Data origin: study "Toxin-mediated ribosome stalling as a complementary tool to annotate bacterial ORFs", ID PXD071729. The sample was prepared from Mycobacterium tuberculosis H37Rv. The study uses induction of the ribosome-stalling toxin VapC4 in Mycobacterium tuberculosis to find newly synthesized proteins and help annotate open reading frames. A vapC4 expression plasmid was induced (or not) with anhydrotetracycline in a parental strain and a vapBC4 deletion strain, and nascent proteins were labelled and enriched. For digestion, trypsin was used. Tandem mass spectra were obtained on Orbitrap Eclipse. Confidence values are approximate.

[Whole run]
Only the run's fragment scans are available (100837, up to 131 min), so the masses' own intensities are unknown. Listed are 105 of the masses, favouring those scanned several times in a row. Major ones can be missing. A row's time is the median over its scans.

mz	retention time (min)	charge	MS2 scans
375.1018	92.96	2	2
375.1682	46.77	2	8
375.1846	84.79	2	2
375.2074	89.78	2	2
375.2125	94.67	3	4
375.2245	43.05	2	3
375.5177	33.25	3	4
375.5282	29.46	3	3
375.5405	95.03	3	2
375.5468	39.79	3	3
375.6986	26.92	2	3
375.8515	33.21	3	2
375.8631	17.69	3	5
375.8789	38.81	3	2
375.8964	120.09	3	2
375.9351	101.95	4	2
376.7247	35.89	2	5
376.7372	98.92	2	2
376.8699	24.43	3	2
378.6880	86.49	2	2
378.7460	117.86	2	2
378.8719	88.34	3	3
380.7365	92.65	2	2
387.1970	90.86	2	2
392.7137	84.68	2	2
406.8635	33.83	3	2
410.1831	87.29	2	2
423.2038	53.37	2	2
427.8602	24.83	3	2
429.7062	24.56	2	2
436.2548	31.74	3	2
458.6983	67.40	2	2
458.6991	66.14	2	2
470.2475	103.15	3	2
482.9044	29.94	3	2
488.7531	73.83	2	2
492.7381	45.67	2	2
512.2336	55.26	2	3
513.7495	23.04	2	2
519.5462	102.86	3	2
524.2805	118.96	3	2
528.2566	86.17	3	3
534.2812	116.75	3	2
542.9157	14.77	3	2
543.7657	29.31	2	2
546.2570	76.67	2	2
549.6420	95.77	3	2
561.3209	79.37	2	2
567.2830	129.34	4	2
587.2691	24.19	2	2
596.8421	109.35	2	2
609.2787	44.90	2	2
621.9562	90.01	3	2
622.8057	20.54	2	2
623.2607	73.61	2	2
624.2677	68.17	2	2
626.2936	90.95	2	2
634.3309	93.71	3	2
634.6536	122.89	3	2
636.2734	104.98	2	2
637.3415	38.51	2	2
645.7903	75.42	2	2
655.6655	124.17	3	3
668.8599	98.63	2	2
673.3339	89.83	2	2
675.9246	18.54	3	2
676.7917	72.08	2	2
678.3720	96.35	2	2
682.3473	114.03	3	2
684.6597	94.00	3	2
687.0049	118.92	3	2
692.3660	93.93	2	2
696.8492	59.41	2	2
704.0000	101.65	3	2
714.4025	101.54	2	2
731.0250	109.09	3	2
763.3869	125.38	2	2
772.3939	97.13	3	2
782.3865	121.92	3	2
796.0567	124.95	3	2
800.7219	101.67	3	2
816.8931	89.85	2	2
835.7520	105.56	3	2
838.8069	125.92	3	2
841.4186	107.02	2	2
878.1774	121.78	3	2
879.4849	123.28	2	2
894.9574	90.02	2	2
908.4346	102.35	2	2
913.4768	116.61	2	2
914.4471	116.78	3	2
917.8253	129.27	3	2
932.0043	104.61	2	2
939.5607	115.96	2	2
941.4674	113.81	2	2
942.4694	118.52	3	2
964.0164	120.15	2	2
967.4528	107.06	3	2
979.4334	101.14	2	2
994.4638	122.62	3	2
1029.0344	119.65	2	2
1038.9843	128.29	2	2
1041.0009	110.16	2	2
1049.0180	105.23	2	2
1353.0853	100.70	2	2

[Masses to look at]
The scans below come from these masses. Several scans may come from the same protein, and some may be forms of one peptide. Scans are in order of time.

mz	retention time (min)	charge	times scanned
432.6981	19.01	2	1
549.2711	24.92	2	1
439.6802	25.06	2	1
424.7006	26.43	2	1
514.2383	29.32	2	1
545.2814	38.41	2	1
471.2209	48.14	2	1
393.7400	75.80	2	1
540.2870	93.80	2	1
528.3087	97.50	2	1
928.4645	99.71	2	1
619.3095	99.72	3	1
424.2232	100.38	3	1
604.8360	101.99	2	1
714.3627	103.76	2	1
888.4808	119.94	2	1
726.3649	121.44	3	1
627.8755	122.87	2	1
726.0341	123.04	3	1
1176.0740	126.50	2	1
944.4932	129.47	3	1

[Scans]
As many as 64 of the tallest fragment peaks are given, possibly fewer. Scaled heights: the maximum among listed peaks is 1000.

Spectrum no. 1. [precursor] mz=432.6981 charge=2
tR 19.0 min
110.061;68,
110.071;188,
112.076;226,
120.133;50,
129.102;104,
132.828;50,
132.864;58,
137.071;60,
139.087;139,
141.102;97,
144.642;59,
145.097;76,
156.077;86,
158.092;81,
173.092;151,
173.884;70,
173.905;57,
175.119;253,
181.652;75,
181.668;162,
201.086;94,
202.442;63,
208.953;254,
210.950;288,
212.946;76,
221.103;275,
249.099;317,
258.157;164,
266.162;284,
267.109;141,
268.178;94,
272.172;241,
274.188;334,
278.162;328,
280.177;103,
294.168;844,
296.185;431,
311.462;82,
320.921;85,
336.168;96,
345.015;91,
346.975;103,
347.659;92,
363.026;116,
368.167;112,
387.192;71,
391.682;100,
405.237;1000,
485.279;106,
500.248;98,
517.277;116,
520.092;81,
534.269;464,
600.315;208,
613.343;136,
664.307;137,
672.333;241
Putative peptide: AEM[+15.9949]QDVR 0.90
Protein: Possible acyltransferase (Rv3814c, O07809)
Peak labels: y1-NH3 (158.092), a2 (173.092), y1 (175.119), b2 (201.086), y2 (274.188), y4-NH3 (500.248), y4 (517.277), y5 (664.307)

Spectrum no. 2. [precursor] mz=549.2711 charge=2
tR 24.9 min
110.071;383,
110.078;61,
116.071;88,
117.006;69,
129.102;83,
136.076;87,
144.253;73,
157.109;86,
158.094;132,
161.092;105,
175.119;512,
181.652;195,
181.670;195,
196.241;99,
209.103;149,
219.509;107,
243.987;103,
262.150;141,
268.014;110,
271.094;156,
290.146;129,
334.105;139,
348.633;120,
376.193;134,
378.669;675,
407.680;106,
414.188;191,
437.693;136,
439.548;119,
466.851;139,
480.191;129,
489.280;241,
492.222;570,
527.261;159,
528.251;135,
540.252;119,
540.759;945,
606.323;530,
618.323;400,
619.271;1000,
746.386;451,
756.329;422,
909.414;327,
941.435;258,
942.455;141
Putative peptide: RGYDGVTSSR 0.90
Protein: Possible acyltransferase (Rv3814c, O07809)
Peak labels: imm(Y) (136.076), y1-H2O (157.109), y1-NH3 (158.094), y1 (175.119), y2 (262.150), b4 (492.222), parent-NH3++ (540.759), y6 (606.323), y9 (941.435)

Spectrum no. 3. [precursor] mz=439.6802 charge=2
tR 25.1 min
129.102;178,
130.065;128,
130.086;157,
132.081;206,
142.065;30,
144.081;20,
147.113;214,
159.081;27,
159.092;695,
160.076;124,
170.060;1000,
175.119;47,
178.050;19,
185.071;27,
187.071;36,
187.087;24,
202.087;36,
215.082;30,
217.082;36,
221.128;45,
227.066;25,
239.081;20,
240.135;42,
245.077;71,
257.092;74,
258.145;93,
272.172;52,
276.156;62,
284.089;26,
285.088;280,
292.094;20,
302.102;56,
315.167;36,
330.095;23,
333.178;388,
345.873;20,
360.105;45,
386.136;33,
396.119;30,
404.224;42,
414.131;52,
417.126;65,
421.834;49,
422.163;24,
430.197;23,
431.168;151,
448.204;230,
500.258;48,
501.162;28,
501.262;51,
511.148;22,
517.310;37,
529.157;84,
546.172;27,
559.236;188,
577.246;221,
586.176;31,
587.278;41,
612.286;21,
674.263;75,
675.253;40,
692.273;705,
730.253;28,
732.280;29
Putative peptide: WDEDGEK 0.99
Protein: Co-chaperonin GroES (groES, P9WPE5)
Peak labels: y1-H2O (129.102), y1-NH3 (130.086), y1 (147.113), imm(W) (159.092), internal-GE (187.071), internal-DE-CO (217.082), internal-DE-H2O (227.066), internal-DE (245.077), y2-H2O (258.145), y2 (276.156), y3-H2O (315.167), y3 (333.178), internal-DED (360.105), internal-DEDG (417.126), y4-H2O (430.197), parent-NH3++ (431.168), y4 (448.204), y5-H2O (559.236), y5 (577.246), y6-H2O (674.263), y6-NH3 (675.253), y6 (692.273)

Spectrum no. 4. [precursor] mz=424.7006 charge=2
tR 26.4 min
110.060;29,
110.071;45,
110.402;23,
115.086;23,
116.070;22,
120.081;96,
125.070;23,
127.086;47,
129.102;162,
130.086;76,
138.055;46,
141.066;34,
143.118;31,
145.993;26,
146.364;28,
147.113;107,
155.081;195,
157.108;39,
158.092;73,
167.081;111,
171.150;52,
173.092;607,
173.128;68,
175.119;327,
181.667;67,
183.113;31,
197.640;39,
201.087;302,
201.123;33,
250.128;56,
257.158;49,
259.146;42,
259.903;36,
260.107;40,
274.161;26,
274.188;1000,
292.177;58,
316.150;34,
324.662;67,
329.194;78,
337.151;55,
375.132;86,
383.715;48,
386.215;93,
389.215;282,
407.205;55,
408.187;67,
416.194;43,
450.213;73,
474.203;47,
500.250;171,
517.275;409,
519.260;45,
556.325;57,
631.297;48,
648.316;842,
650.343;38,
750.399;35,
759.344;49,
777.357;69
Against scan 1, the neutral mass is about 16.00 Da lighter. Recurring here: scan 1's b2, y1, y2 and y4. Shifted by that mass: scan 1's y5 to 648.316.
Putative peptide: AEMQDVR 0.99
Protein: Possible acyltransferase (Rv3814c, O07809)
Peak labels: y1-H2O (157.108), y1-NH3 (158.092), a2 (173.092), y1 (175.119), b2 (201.087), y2-NH3 (257.158), internal-MQ (260.107), y2 (274.188), y5-NH3++ (316.150), y5++ (324.662), internal-MQD (375.132), y3 (389.215), parent-NH3++ (416.194), internal-MQDV (474.203), y4-NH3 (500.250), y4 (517.275), y5-NH3 (631.297), y5 (648.316), y6-H2O (759.344), y6 (777.357)

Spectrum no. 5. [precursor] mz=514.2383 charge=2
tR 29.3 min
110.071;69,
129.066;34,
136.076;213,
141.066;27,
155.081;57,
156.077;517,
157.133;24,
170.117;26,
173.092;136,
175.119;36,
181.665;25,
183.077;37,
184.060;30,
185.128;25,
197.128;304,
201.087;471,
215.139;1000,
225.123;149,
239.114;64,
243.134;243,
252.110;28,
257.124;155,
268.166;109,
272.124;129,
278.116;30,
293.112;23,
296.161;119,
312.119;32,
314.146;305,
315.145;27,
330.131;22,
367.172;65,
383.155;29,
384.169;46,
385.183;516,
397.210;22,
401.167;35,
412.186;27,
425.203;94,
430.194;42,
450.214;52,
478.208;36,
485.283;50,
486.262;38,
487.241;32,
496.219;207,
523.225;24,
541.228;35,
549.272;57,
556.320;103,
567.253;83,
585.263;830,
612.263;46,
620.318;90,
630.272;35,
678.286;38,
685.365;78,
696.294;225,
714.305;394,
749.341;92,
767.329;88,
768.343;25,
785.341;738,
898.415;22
Putative peptide: ELAEAEAGTH 0.99
Protein: Uncharacterized protein Rv2895c (Rv2895c, P9WL31)
Peak labels: imm(H) (110.071), internal-AG (129.066), y1 (156.077), internal-LA-CO (157.133), internal-AE-CO (173.092), internal-AE-H2O (183.077), internal-LA (185.128), internal-AE (201.087), a2 (215.139), b2-H2O (225.123), y2-H2O (239.114), b2 (243.134), y2 (257.124), internal-AEA (272.124), b3-H2O (296.161), internal-EAE-H2O (312.119), y3 (314.146), internal-EAE (330.131), y4-H2O (367.172), y8-H2O++ (384.169), y4 (385.183), internal-AEAE (401.167), b4-H2O (425.203), y5-H2O (496.219), y6-H2O (567.253), y6 (585.263), y7-H2O (696.294), y7 (714.305), y8-H2O (767.329), y8 (785.341)

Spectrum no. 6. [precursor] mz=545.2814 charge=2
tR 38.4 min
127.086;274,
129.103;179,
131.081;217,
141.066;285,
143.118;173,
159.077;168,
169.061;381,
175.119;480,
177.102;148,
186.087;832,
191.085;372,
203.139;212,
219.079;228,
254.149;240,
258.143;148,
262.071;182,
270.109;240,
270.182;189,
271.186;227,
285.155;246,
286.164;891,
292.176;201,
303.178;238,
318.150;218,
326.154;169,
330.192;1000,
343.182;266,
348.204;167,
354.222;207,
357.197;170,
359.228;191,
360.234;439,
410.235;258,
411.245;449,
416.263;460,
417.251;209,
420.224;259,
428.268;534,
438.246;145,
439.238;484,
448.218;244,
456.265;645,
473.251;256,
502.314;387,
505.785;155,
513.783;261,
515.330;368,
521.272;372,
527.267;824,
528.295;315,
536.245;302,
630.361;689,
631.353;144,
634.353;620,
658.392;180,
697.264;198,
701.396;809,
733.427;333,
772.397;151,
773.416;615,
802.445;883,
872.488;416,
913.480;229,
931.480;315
Putative peptide: GTETADVIQR 0.99
Protein: Guanylate kinase (gmk, P9WKE9)
Peak labels: a2 (131.081), b2-H2O (141.066), b2 (159.077), y1 (175.119), b3-H2O (270.109), y2 (303.178), y3 (416.263), y4 (515.330), y5 (630.361), y6 (701.396), y7 (802.445), y8-H2O (913.480), y8 (931.480)
Apparently also in the isolation window: M[+15.9949]AVDAAVQAAK [z=2] - b2 (219.079), b3 (318.150), y7 (658.392), y8 (773.416), y9 (872.488)

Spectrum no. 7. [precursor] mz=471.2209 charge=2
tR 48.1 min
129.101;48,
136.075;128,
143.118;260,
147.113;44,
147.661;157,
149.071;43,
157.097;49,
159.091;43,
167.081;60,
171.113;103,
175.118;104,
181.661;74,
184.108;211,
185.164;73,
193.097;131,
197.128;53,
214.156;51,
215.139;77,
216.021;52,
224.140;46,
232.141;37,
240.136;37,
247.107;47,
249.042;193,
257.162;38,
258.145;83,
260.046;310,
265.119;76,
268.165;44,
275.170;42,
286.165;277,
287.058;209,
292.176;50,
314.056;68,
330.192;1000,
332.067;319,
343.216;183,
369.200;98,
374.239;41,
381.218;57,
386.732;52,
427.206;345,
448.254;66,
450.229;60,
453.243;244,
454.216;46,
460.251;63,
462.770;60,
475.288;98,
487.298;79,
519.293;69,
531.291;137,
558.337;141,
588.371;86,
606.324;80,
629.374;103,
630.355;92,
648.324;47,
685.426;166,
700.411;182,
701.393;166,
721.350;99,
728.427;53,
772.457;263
Putative peptide: GYDGVTSSR 0.90
Protein: Possible acyltransferase (Rv3814c, O07809)
Peak labels: imm(Y) (136.075), y1 (175.118), a2 (193.097), y4 (450.229), y5-H2O (531.291), y6 (606.324), y7 (721.350)
Apparently also in the isolation window: AVSPLTVQK [z=2] - y1 (147.113), b2 (171.113), b3 (258.145), y2 (275.170), y3 (374.239), y4 (475.288), y5 (588.371), y6 (685.426), y7 (772.457)

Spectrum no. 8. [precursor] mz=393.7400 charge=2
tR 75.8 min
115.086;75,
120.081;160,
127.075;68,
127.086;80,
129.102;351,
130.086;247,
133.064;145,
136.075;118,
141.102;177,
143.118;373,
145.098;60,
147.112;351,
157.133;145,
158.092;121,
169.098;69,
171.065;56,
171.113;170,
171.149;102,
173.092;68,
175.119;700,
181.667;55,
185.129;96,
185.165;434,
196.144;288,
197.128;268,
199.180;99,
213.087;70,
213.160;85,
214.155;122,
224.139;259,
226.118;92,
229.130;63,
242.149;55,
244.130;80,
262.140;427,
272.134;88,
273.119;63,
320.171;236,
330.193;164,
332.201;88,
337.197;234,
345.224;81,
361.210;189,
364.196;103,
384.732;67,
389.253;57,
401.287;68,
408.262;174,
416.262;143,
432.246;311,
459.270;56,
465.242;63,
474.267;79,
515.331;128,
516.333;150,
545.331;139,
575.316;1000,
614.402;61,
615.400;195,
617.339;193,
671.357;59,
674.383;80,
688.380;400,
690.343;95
Putative peptide: QLIAVDK 0.99
Protein: Branched-chain-amino-acid aminotransferase (ilvE, P9WQ75)
Peak labels: y1-H2O (129.102), y1-NH3 (130.086), y1 (147.112), a2 (214.155), b2-H2O (224.139), b2 (242.149), y2-H2O (244.130), y2 (262.140), y3 (361.210), parent-H2O++ (384.732), b4-H2O (408.262), y4 (432.246), y5 (545.331)

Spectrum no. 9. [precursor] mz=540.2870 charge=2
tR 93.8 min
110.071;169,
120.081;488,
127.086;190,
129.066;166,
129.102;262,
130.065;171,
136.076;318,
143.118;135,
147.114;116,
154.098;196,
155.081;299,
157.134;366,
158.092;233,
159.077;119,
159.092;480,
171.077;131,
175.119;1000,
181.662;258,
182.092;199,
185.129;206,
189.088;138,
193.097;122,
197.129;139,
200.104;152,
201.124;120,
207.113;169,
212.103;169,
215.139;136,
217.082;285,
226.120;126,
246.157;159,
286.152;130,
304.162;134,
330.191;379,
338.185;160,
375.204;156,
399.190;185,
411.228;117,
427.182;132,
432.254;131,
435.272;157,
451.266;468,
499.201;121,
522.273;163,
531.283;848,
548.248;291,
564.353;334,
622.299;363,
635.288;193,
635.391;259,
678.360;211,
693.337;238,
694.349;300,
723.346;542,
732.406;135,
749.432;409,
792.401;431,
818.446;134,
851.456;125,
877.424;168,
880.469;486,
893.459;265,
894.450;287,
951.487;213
Putative peptide: QAMNAILYR 0.99
Protein: Possible acyltransferase (Rv3814c, O07809)
Peak labels: imm(Y) (136.076), y1-NH3 (158.092), y1 (175.119), b2-H2O (182.092), b2 (200.104), y2 (338.185), b4-H2O (427.182), y3 (451.266), b5-NH3 (499.201), parent-H2O++ (531.283), y4 (564.353), y5 (635.391), y6-NH3 (732.406), y6 (749.432), y7 (880.469)

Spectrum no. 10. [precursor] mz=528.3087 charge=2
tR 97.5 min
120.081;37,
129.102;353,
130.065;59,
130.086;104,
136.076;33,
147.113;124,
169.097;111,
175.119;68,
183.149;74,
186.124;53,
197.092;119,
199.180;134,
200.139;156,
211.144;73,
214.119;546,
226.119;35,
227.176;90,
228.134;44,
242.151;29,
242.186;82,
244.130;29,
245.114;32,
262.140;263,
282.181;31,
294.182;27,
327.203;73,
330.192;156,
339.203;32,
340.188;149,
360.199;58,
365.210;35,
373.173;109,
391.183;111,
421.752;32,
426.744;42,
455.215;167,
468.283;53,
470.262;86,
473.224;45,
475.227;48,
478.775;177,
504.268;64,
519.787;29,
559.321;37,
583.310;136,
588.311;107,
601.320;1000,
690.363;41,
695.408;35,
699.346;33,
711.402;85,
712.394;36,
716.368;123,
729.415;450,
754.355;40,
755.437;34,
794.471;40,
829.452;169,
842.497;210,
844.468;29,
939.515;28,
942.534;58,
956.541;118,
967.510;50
Putative peptide: VNIKPLEDK 0.99
Protein: Co-chaperonin GroES (groES, P9WPE5)
Peak labels: y1-H2O (129.102), y1-NH3 (130.086), y1 (147.113), internal-PL-CO (183.149), a2 (186.124), b2-NH3 (197.092), internal-NI-CO (200.139), internal-PL (211.144), b2 (214.119), internal-NI (228.134), internal-IK (242.186), y2-H2O (244.130), y2-NH3 (245.114), y2 (262.140), b3 (327.203), internal-PLE (340.188), y6++ (365.210), y3-H2O (373.173), y3 (391.183), y7++ (421.752), internal-PLED (455.215), internal-KPLE (468.283), y8-NH3++ (470.262), y8++ (478.775), y4 (504.268), y5-H2O (583.310), y5 (601.320), y6-H2O (711.402), y6-NH3 (712.394), y6 (729.415), b7 (794.471), y7 (842.497), y8-NH3 (939.515), y8 (956.541)

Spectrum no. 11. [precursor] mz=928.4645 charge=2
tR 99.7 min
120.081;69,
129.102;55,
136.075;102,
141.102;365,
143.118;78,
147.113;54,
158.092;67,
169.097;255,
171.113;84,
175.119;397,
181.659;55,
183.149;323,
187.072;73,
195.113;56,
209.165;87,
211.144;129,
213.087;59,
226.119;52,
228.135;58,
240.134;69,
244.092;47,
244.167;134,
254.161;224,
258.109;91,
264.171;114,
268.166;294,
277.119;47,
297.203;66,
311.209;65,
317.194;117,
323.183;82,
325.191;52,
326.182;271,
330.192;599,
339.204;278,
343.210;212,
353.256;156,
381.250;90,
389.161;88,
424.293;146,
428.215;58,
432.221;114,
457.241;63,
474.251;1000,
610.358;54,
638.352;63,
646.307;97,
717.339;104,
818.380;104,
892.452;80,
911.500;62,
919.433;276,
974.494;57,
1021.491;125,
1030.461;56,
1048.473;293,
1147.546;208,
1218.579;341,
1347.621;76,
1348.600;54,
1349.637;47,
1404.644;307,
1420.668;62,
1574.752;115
Putative peptide: APIGLGEAVETTAGDMPAR 0.99
Protein: Uncharacterized protein Rv1899c (Rv1899c, P9WK29) (or a close relative)
Peak labels: a2 (141.102), internal-IG-CO (143.118), y1-NH3 (158.092), b2 (169.097), internal-IG (171.113), y1 (175.119), internal-PI-CO (183.149), internal-GE (187.072), internal-PI (211.144), internal-GLG (228.135), internal-AGD (244.092), internal-GEA (258.109), b3-H2O (264.171), internal-PIG (268.166), a4 (311.209), y3-NH3 (326.182), b4 (339.204), y3 (343.210), internal-PIGL (381.250), y4 (474.251), a7 (610.358), b7 (638.352), y7 (717.339), y8 (818.380), y9 (919.433), y10-H2O (1030.461), y10 (1048.473), y11 (1147.546), y12 (1218.579), y13 (1347.621), y14 (1404.644), y16 (1574.752)
Apparently also in the isolation window: GGGTYADNVEFVVDDAAR [z=2] - y3 (317.194), y4 (432.221), y8 (892.452), y9 (1021.491), y12 (1349.637), y13 (1420.668)

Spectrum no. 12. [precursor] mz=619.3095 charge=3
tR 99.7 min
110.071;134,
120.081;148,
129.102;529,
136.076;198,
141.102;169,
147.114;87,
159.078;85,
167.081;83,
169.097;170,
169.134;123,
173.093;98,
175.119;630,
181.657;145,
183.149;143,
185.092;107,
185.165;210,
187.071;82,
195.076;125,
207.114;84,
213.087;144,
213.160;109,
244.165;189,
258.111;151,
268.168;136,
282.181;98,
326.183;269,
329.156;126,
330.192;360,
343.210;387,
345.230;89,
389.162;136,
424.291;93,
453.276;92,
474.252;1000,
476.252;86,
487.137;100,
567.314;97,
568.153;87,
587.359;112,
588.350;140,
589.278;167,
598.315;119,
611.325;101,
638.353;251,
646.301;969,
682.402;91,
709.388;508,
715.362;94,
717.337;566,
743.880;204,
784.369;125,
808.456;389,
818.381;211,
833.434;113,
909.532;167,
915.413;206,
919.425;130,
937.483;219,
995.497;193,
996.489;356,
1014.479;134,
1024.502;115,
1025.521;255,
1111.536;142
The same neutral mass as scan 11, in a different charge state and at about the same time. Recurring here: that scan's b2, b7, y1, y3, y4, y7, y8 and y9.
Putative peptide: APIGLGEAVETTAGDMPAR 0.90
Protein: Uncharacterized protein Rv1899c (Rv1899c, P9WK29) (or a close relative)
Peak labels: a2 (141.102), internal-GE-CO (159.078), b2 (169.097), internal-TA (173.093), y1 (175.119), internal-GE (187.071), internal-GEA (258.111), internal-PIG (268.168), b3 (282.181), y3-NH3 (326.183), y3 (343.210), y4 (474.252), internal-PIGLGE (567.314), y5 (589.278), b7 (638.353), y6 (646.301), b8 (709.388), y7 (717.337), b9 (808.456), y8 (818.381), y9 (919.425)

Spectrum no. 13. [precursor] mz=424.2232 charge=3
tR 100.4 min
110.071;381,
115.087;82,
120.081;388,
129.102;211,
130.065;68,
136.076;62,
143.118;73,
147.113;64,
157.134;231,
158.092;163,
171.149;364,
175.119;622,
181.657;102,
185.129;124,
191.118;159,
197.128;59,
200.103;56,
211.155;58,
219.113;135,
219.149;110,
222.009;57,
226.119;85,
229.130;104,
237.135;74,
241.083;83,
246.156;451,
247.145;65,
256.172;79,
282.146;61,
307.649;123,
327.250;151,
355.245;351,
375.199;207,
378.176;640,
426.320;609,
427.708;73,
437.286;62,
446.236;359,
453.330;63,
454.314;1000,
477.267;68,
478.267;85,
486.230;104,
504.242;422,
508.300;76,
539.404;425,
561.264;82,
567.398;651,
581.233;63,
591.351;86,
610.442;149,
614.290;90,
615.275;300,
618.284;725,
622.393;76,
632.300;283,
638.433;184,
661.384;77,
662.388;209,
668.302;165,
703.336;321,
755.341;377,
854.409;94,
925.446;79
Putative peptide: VVFAVHGDAAER 0.98
Protein: Uncharacterized protein Rv1899c (Rv1899c, P9WK29) (or a close relative)
Peak labels: imm(H) (110.071), imm(F) (120.081), y1-NH3 (158.092), a2 (171.149), y1 (175.119), y3 (375.199), y7++ (378.176), y8++ (427.708), y4 (446.236), y5 (561.264), y6 (618.284), y7 (755.341), y8 (854.409), y9 (925.446)
Apparently also in the isolation window: RVVVLAQEEAR [z=3] - y2 (246.156), b3 (355.245), b4 (454.314), y4 (504.242), b5 (567.398), y5 (632.300), b6 (638.433), y6 (703.336)

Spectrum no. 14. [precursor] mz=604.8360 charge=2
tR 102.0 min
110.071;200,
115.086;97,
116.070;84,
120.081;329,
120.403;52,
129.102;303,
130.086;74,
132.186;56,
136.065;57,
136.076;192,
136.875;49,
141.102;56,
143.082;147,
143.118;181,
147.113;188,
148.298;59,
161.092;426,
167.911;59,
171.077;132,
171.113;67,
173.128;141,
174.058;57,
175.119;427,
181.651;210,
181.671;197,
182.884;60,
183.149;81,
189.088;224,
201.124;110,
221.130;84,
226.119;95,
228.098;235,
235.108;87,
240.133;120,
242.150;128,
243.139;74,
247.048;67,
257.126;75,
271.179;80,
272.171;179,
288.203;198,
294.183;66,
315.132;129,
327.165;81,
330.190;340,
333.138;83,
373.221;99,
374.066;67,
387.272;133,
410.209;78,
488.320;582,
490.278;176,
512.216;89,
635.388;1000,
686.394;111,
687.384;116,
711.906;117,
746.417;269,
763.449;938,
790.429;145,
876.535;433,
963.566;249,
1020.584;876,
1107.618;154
Putative peptide: TSGSLQFTVLR 0.99
Protein: Branched-chain-amino-acid aminotransferase (ilvE, P9WQ75)
Peak labels: imm(F) (120.081), a2 (161.092), b2-H2O (171.077), internal-SL-CO (173.128), y1 (175.119), b2 (189.088), internal-SL (201.124), b3-H2O (228.098), internal-LQ (242.150), y2-NH3 (271.179), y2 (288.203), b4-H2O (315.132), b4 (333.138), y6-H2O++ (373.221), y3 (387.272), y4 (488.320), y5 (635.388), y6-NH3 (746.417), y6 (763.449), y7 (876.535), y8 (963.566), y9 (1020.584), y10 (1107.618)

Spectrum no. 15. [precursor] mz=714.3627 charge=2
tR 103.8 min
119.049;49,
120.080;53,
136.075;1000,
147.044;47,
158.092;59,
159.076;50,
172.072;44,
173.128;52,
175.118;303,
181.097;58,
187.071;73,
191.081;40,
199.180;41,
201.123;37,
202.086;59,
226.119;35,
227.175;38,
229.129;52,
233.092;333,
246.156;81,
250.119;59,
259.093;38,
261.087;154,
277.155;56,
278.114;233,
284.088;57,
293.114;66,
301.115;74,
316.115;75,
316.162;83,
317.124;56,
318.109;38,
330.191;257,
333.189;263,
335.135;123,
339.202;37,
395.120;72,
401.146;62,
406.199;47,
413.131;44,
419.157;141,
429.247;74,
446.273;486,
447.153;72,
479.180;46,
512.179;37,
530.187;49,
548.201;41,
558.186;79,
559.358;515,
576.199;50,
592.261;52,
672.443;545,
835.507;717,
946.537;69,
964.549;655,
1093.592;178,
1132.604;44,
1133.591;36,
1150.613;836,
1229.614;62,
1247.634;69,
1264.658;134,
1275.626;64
Putative peptide: YNGEEYLILSAR 0.99
Protein: Co-chaperonin GroES (groES, P9WPE5)
Peak labels: imm(Y) (136.075), y1-NH3 (158.092), internal-SA (159.076), internal-NG (172.072), internal-LS-CO (173.128), y1 (175.118), internal-GE (187.071), internal-LI-CO (199.180), internal-LS (201.123), internal-LI (227.175), y2-NH3 (229.129), y2 (246.156), a2 (250.119), internal-EE (259.093), b2-NH3 (261.087), internal-YL (277.155), b2 (278.114), internal-EY (293.114), internal-NGE (301.115), internal-GEE (316.115), y3-NH3 (316.162), b3-H2O (317.124), b3-NH3 (318.109), y3 (333.189), b3 (335.135), internal-EYL (406.199), y4-NH3 (429.247), y4 (446.273), b4-NH3 (447.153), internal-GEEY (479.180), y5 (559.358), b5-NH3 (576.199), y6 (672.443), y7 (835.507), y8-H2O (946.537), y8 (964.549), y9 (1093.592), y10-H2O (1132.604), y10-NH3 (1133.591), y10 (1150.613), y11-NH3 (1247.634), y11 (1264.658)

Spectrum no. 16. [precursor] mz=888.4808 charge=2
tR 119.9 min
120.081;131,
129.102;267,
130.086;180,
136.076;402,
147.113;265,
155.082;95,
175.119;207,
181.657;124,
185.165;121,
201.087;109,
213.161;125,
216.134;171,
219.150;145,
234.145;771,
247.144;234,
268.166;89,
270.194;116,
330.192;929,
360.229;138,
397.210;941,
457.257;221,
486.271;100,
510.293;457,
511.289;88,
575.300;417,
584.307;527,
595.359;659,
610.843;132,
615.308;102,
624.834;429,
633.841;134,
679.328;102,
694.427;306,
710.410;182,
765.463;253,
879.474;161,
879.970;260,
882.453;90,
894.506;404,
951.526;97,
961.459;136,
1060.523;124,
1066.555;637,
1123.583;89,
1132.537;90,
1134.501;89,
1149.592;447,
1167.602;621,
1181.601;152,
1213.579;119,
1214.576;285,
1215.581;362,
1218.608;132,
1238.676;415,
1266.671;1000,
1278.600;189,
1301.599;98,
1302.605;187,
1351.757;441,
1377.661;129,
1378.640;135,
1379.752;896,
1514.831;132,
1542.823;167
Putative peptide: RIPLDVAEGDTVIYSK 0.99
Protein: Co-chaperonin GroES (groES, P9WPE5)
Peak labels: y1-H2O (129.102), y1-NH3 (130.086), imm(Y) (136.076), y1 (147.113), internal-VI-CO (185.165), internal-AE (201.087), internal-VI (213.161), y2-H2O (216.134), y2 (234.145), b2 (270.194), y3 (397.210), y4 (510.293), b11-H2O++ (575.300), b11++ (584.307), b5 (595.359), b12-H2O++ (624.834), b12++ (633.841), b6 (694.427), y6 (710.410), b7 (765.463), parent-H2O++ (879.474), parent-NH3++ (879.970), y8 (882.453), b8 (894.506), b9 (951.526), b10 (1066.555), b11-H2O (1149.592), b11 (1167.602), y11 (1181.601), a12 (1238.676), b12 (1266.671), a13 (1351.757), b13 (1379.752), a14 (1514.831), b14 (1542.823)

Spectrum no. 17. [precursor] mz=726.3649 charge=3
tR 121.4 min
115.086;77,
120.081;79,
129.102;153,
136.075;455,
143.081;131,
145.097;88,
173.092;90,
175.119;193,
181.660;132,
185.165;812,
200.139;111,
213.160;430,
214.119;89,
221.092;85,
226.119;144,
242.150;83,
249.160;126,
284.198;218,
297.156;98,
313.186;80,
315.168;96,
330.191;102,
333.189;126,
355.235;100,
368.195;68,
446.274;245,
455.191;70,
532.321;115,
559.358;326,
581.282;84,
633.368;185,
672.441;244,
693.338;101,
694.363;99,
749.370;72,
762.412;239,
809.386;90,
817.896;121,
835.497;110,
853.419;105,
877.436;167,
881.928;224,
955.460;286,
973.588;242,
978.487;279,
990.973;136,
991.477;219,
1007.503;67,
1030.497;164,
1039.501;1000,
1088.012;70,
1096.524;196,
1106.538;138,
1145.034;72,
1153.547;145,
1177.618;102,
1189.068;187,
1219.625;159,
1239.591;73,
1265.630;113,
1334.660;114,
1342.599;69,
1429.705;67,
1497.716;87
Relative to scan 15, this peptide measures about 749.36 Da heavier. Shared peaks include that scan's y1, y3, y4, y5, y6 and y7.
Putative peptide: YGGTEIKYN[+0.9840]GEEYLILSAR 0.95
Protein: Co-chaperonin GroES (groES, P9WPE5)
Peak labels: imm(Y) (136.075), y1 (175.119), b2 (221.092), y3 (333.189), y4 (446.274), y5 (559.358), y6 (672.441), b7 (749.370), y7 (835.497), y18++ (1007.503), y11 (1265.630), b12 (1342.599)

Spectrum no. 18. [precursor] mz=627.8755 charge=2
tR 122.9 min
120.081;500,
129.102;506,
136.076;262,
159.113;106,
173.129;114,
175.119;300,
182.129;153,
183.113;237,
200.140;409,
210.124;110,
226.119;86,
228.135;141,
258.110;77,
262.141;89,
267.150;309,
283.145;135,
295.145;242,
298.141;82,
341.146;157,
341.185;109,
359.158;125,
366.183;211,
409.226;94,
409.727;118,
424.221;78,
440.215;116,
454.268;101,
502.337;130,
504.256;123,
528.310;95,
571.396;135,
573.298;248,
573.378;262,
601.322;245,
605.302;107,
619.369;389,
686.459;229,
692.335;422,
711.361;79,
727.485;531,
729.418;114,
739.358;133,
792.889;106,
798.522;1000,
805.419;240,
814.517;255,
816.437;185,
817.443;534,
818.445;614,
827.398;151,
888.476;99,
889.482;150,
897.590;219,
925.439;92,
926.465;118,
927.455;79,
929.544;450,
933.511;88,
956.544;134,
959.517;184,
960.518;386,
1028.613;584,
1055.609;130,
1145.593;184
Compared with scan 10, this peptide measures about 199.13 Da heavier. Recurring here: scan 10's y2, y5, y6 and y8.
Putative peptide: AKVNIKPLEDK 0.90
Protein: Co-chaperonin GroES (groES, P9WPE5)
Peak labels: y1-H2O (129.102), b2-H2O (182.129), b2-NH3 (183.113), b2 (200.140), y2 (262.141), y9++ (528.310), y5 (601.322), parent-NH3++ (619.369), y6 (729.418), y8 (956.544), y9 (1055.609)
Apparently also in the isolation window: NSGDKPEVVYFEPDKLSTGSANR [z=4] - y1 (175.119), y5 (504.256), y6 (605.302), y7 (692.335), y8 (805.419), b8 (827.398), b9 (926.465), y9 (933.511), y11 (1145.593)

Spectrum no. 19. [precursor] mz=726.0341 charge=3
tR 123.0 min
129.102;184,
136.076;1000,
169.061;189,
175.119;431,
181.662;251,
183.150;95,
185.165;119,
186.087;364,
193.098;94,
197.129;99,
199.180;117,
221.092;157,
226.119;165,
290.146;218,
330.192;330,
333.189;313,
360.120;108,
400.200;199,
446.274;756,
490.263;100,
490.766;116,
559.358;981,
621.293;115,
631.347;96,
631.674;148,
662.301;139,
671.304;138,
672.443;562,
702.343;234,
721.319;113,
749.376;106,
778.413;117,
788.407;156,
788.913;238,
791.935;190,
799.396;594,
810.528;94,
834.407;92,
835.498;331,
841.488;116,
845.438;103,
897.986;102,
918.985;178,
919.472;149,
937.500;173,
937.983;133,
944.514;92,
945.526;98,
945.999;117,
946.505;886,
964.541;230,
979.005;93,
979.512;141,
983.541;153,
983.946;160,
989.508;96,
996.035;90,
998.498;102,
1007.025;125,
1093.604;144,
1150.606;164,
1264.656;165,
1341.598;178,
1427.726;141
Compared with scan 17, the neutral mass is about 0.99 Da lighter. The peaks in common include scan 17's b2, b7, y1, y3, y4, y5, y6 and y7. Shifted by that mass, divided by the ion's charge: that scan's b12 to 1341.598, y11 to 1264.656, y18++ to 1007.025.
Putative peptide: YGGTEIKYNGEEYLILSAR 0.99
Protein: Co-chaperonin GroES (groES, P9WPE5)
Peak labels: imm(Y) (136.076), y1 (175.119), a2 (193.098), b2 (221.092), y3 (333.189), y4 (446.274), y5 (559.358), b6 (621.293), b12-H2O++ (662.301), b12++ (671.304), y6 (672.443), b7 (749.376), y13++ (778.413), y7 (835.498), y8 (964.541), y18-NH3++ (998.498), y18++ (1007.025), y9 (1093.604), y10 (1150.606), y11 (1264.656), b12 (1341.598), y12 (1427.726)

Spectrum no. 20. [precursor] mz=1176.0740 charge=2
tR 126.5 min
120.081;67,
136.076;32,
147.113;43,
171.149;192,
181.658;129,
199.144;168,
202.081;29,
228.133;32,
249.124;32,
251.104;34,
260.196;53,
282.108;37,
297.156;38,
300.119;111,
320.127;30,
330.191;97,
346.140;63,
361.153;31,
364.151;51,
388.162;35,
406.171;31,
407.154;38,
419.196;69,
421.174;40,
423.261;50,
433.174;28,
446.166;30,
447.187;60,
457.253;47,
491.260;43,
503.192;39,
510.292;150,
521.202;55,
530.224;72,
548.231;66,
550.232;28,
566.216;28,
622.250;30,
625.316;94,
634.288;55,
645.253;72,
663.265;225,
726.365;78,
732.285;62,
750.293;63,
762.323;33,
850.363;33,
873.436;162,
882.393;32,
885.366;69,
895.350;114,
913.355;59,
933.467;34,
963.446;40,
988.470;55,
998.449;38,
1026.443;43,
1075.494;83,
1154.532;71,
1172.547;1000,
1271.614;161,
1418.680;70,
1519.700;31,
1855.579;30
Putative peptide: VVLGGSGFDTFVPSDFTDSYIK 0.99
Protein: Uncharacterized protein Rv2895c (Rv2895c, P9WL31)
Peak labels: imm(F) (120.081), imm(Y) (136.076), y1 (147.113), a2 (171.149), b2 (199.144), internal-GGS (202.081), internal-LGG (228.133), internal-TF (249.124), internal-SY (251.104), y2 (260.196), internal-PSD-H2O (282.108), internal-PSD (300.119), internal-FDT-H2O (346.140), internal-FDT (364.151), internal-SGFD (407.154), internal-GFDT (421.174), y3 (423.261), internal-PSDF (447.187), y4 (510.292), internal-PSDFT (548.231), y5 (625.316), internal-PSDFTD (663.265), y6 (726.365), y7 (873.436), b10 (933.467), y17++ (963.446), y8 (988.470), y9 (1075.494), y10-H2O (1154.532), y10 (1172.547), y11 (1271.614), y12 (1418.680)

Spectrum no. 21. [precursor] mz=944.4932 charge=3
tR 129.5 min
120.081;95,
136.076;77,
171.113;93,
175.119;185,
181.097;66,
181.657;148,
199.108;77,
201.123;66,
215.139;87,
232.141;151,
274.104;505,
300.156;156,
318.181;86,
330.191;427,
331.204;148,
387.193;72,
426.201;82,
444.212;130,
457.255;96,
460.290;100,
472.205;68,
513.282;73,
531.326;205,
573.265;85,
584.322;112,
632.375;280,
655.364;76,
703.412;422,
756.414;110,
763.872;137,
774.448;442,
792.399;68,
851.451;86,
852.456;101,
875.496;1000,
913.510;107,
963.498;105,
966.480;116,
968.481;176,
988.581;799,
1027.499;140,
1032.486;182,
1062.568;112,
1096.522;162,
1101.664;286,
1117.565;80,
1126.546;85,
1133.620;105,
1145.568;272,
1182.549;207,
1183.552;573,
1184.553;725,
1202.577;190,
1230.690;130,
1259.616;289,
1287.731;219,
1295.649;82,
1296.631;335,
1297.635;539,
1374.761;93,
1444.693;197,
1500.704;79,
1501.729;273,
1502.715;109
Putative peptide: YVIHAATM[+15.9949]ELGGPTSGEIITAATAATLR 0.99
Protein: Uncharacterized protein Rv1899c (Rv1899c, P9WK29) (or a close relative)
Peak labels: imm(Y) (136.076), internal-LG (171.113), y1 (175.119), internal-PT-H2O (181.097), internal-PT (199.108), internal-IT (215.139), internal-ELG (300.156), y4 (460.290), internal-PTSGE (472.205), b4 (513.282), y5 (531.326), b5 (584.322), y6 (632.375), b6 (655.364), y7 (703.412), b7 (756.414), b15-H2O++ (763.872), y8 (774.448), y9 (875.496), b9-CH4SO (968.481), y10 (988.581), b9 (1032.486), y11 (1101.664), b10 (1145.568), b11 (1202.577), b12 (1259.616), y13 (1287.731), y14 (1374.761)
Apparently also in the isolation window: TGDLGFLSEDEMFIVGR [z=2] - y2 (232.141), b3 (274.104), b5 (444.212), y7 (851.451), y8 (966.480), y10 (1182.549)

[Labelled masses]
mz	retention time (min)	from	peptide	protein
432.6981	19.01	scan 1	AEM[+15.9949]QDVR	Possible acyltransferase (O07809)
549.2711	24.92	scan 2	RGYDGVTSSR	Possible acyltransferase (O07809)
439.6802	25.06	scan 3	WDEDGEK	groES
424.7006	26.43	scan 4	AEMQDVR	Possible acyltransferase (O07809)
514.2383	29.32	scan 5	ELAEAEAGTH	Rv2895c
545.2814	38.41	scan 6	GTETADVIQR	gmk
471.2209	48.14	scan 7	GYDGVTSSR	Possible acyltransferase (O07809)
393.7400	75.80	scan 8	QLIAVDK	ilvE
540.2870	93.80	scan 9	QAMNAILYR	Possible acyltransferase (O07809)
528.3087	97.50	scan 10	VNIKPLEDK	groES
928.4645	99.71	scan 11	APIGLGEAVETTAGDMPAR	Rv1899c (or a close relative)
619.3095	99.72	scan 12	APIGLGEAVETTAGDMPAR	Rv1899c (or a close relative)
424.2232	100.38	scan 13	VVFAVHGDAAER	Rv1899c (or a close relative)
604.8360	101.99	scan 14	TSGSLQFTVLR	ilvE
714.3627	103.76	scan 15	YNGEEYLILSAR	groES
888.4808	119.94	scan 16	RIPLDVAEGDTVIYSK	groES
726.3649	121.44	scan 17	YGGTEIKYN[+0.9840]GEEYLILSAR	groES
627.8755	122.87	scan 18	AKVNIKPLEDK	groES
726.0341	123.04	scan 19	YGGTEIKYNGEEYLILSAR	groES
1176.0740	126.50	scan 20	VVLGGSGFDTFVPSDFTDSYIK	Rv2895c
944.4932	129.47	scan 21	YVIHAATM[+15.9949]ELGGPTSGEIITAATAATLR	Rv1899c (or a close relative)

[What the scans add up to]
- Scans 1, 2, 4, 7 and 9: 4 peptides of Possible acyltransferase (Rv3814c, O07809). These scans cover residues 70-76, 194-202 and 245-254 of its 261 residues.
- Scans 3, 10, 15, 16, 17, 18 and 19: 6 peptides of Co-chaperonin GroES (groES, P9WPE5). These scans cover residues 2-12 and 51-92 of its 100 residues.
- Scans 5 and 20: 2 peptides of Uncharacterized protein Rv2895c (Rv2895c, P9WL31). These scans cover residues 24-45 and 274-283 of its 283 residues.
- Scans 8 and 14: 2 peptides of Branched-chain-amino-acid aminotransferase (ilvE, P9WQ75). These scans cover residues 2-12 and 125-131 of its 368 residues.
- Scans 11, 12, 13 and 21: 3 peptides of Uncharacterized protein Rv1899c (Rv1899c, P9WK29). These scans cover residues 241-287 and 333-344 of its 359 residues. Each could also come from a close relative.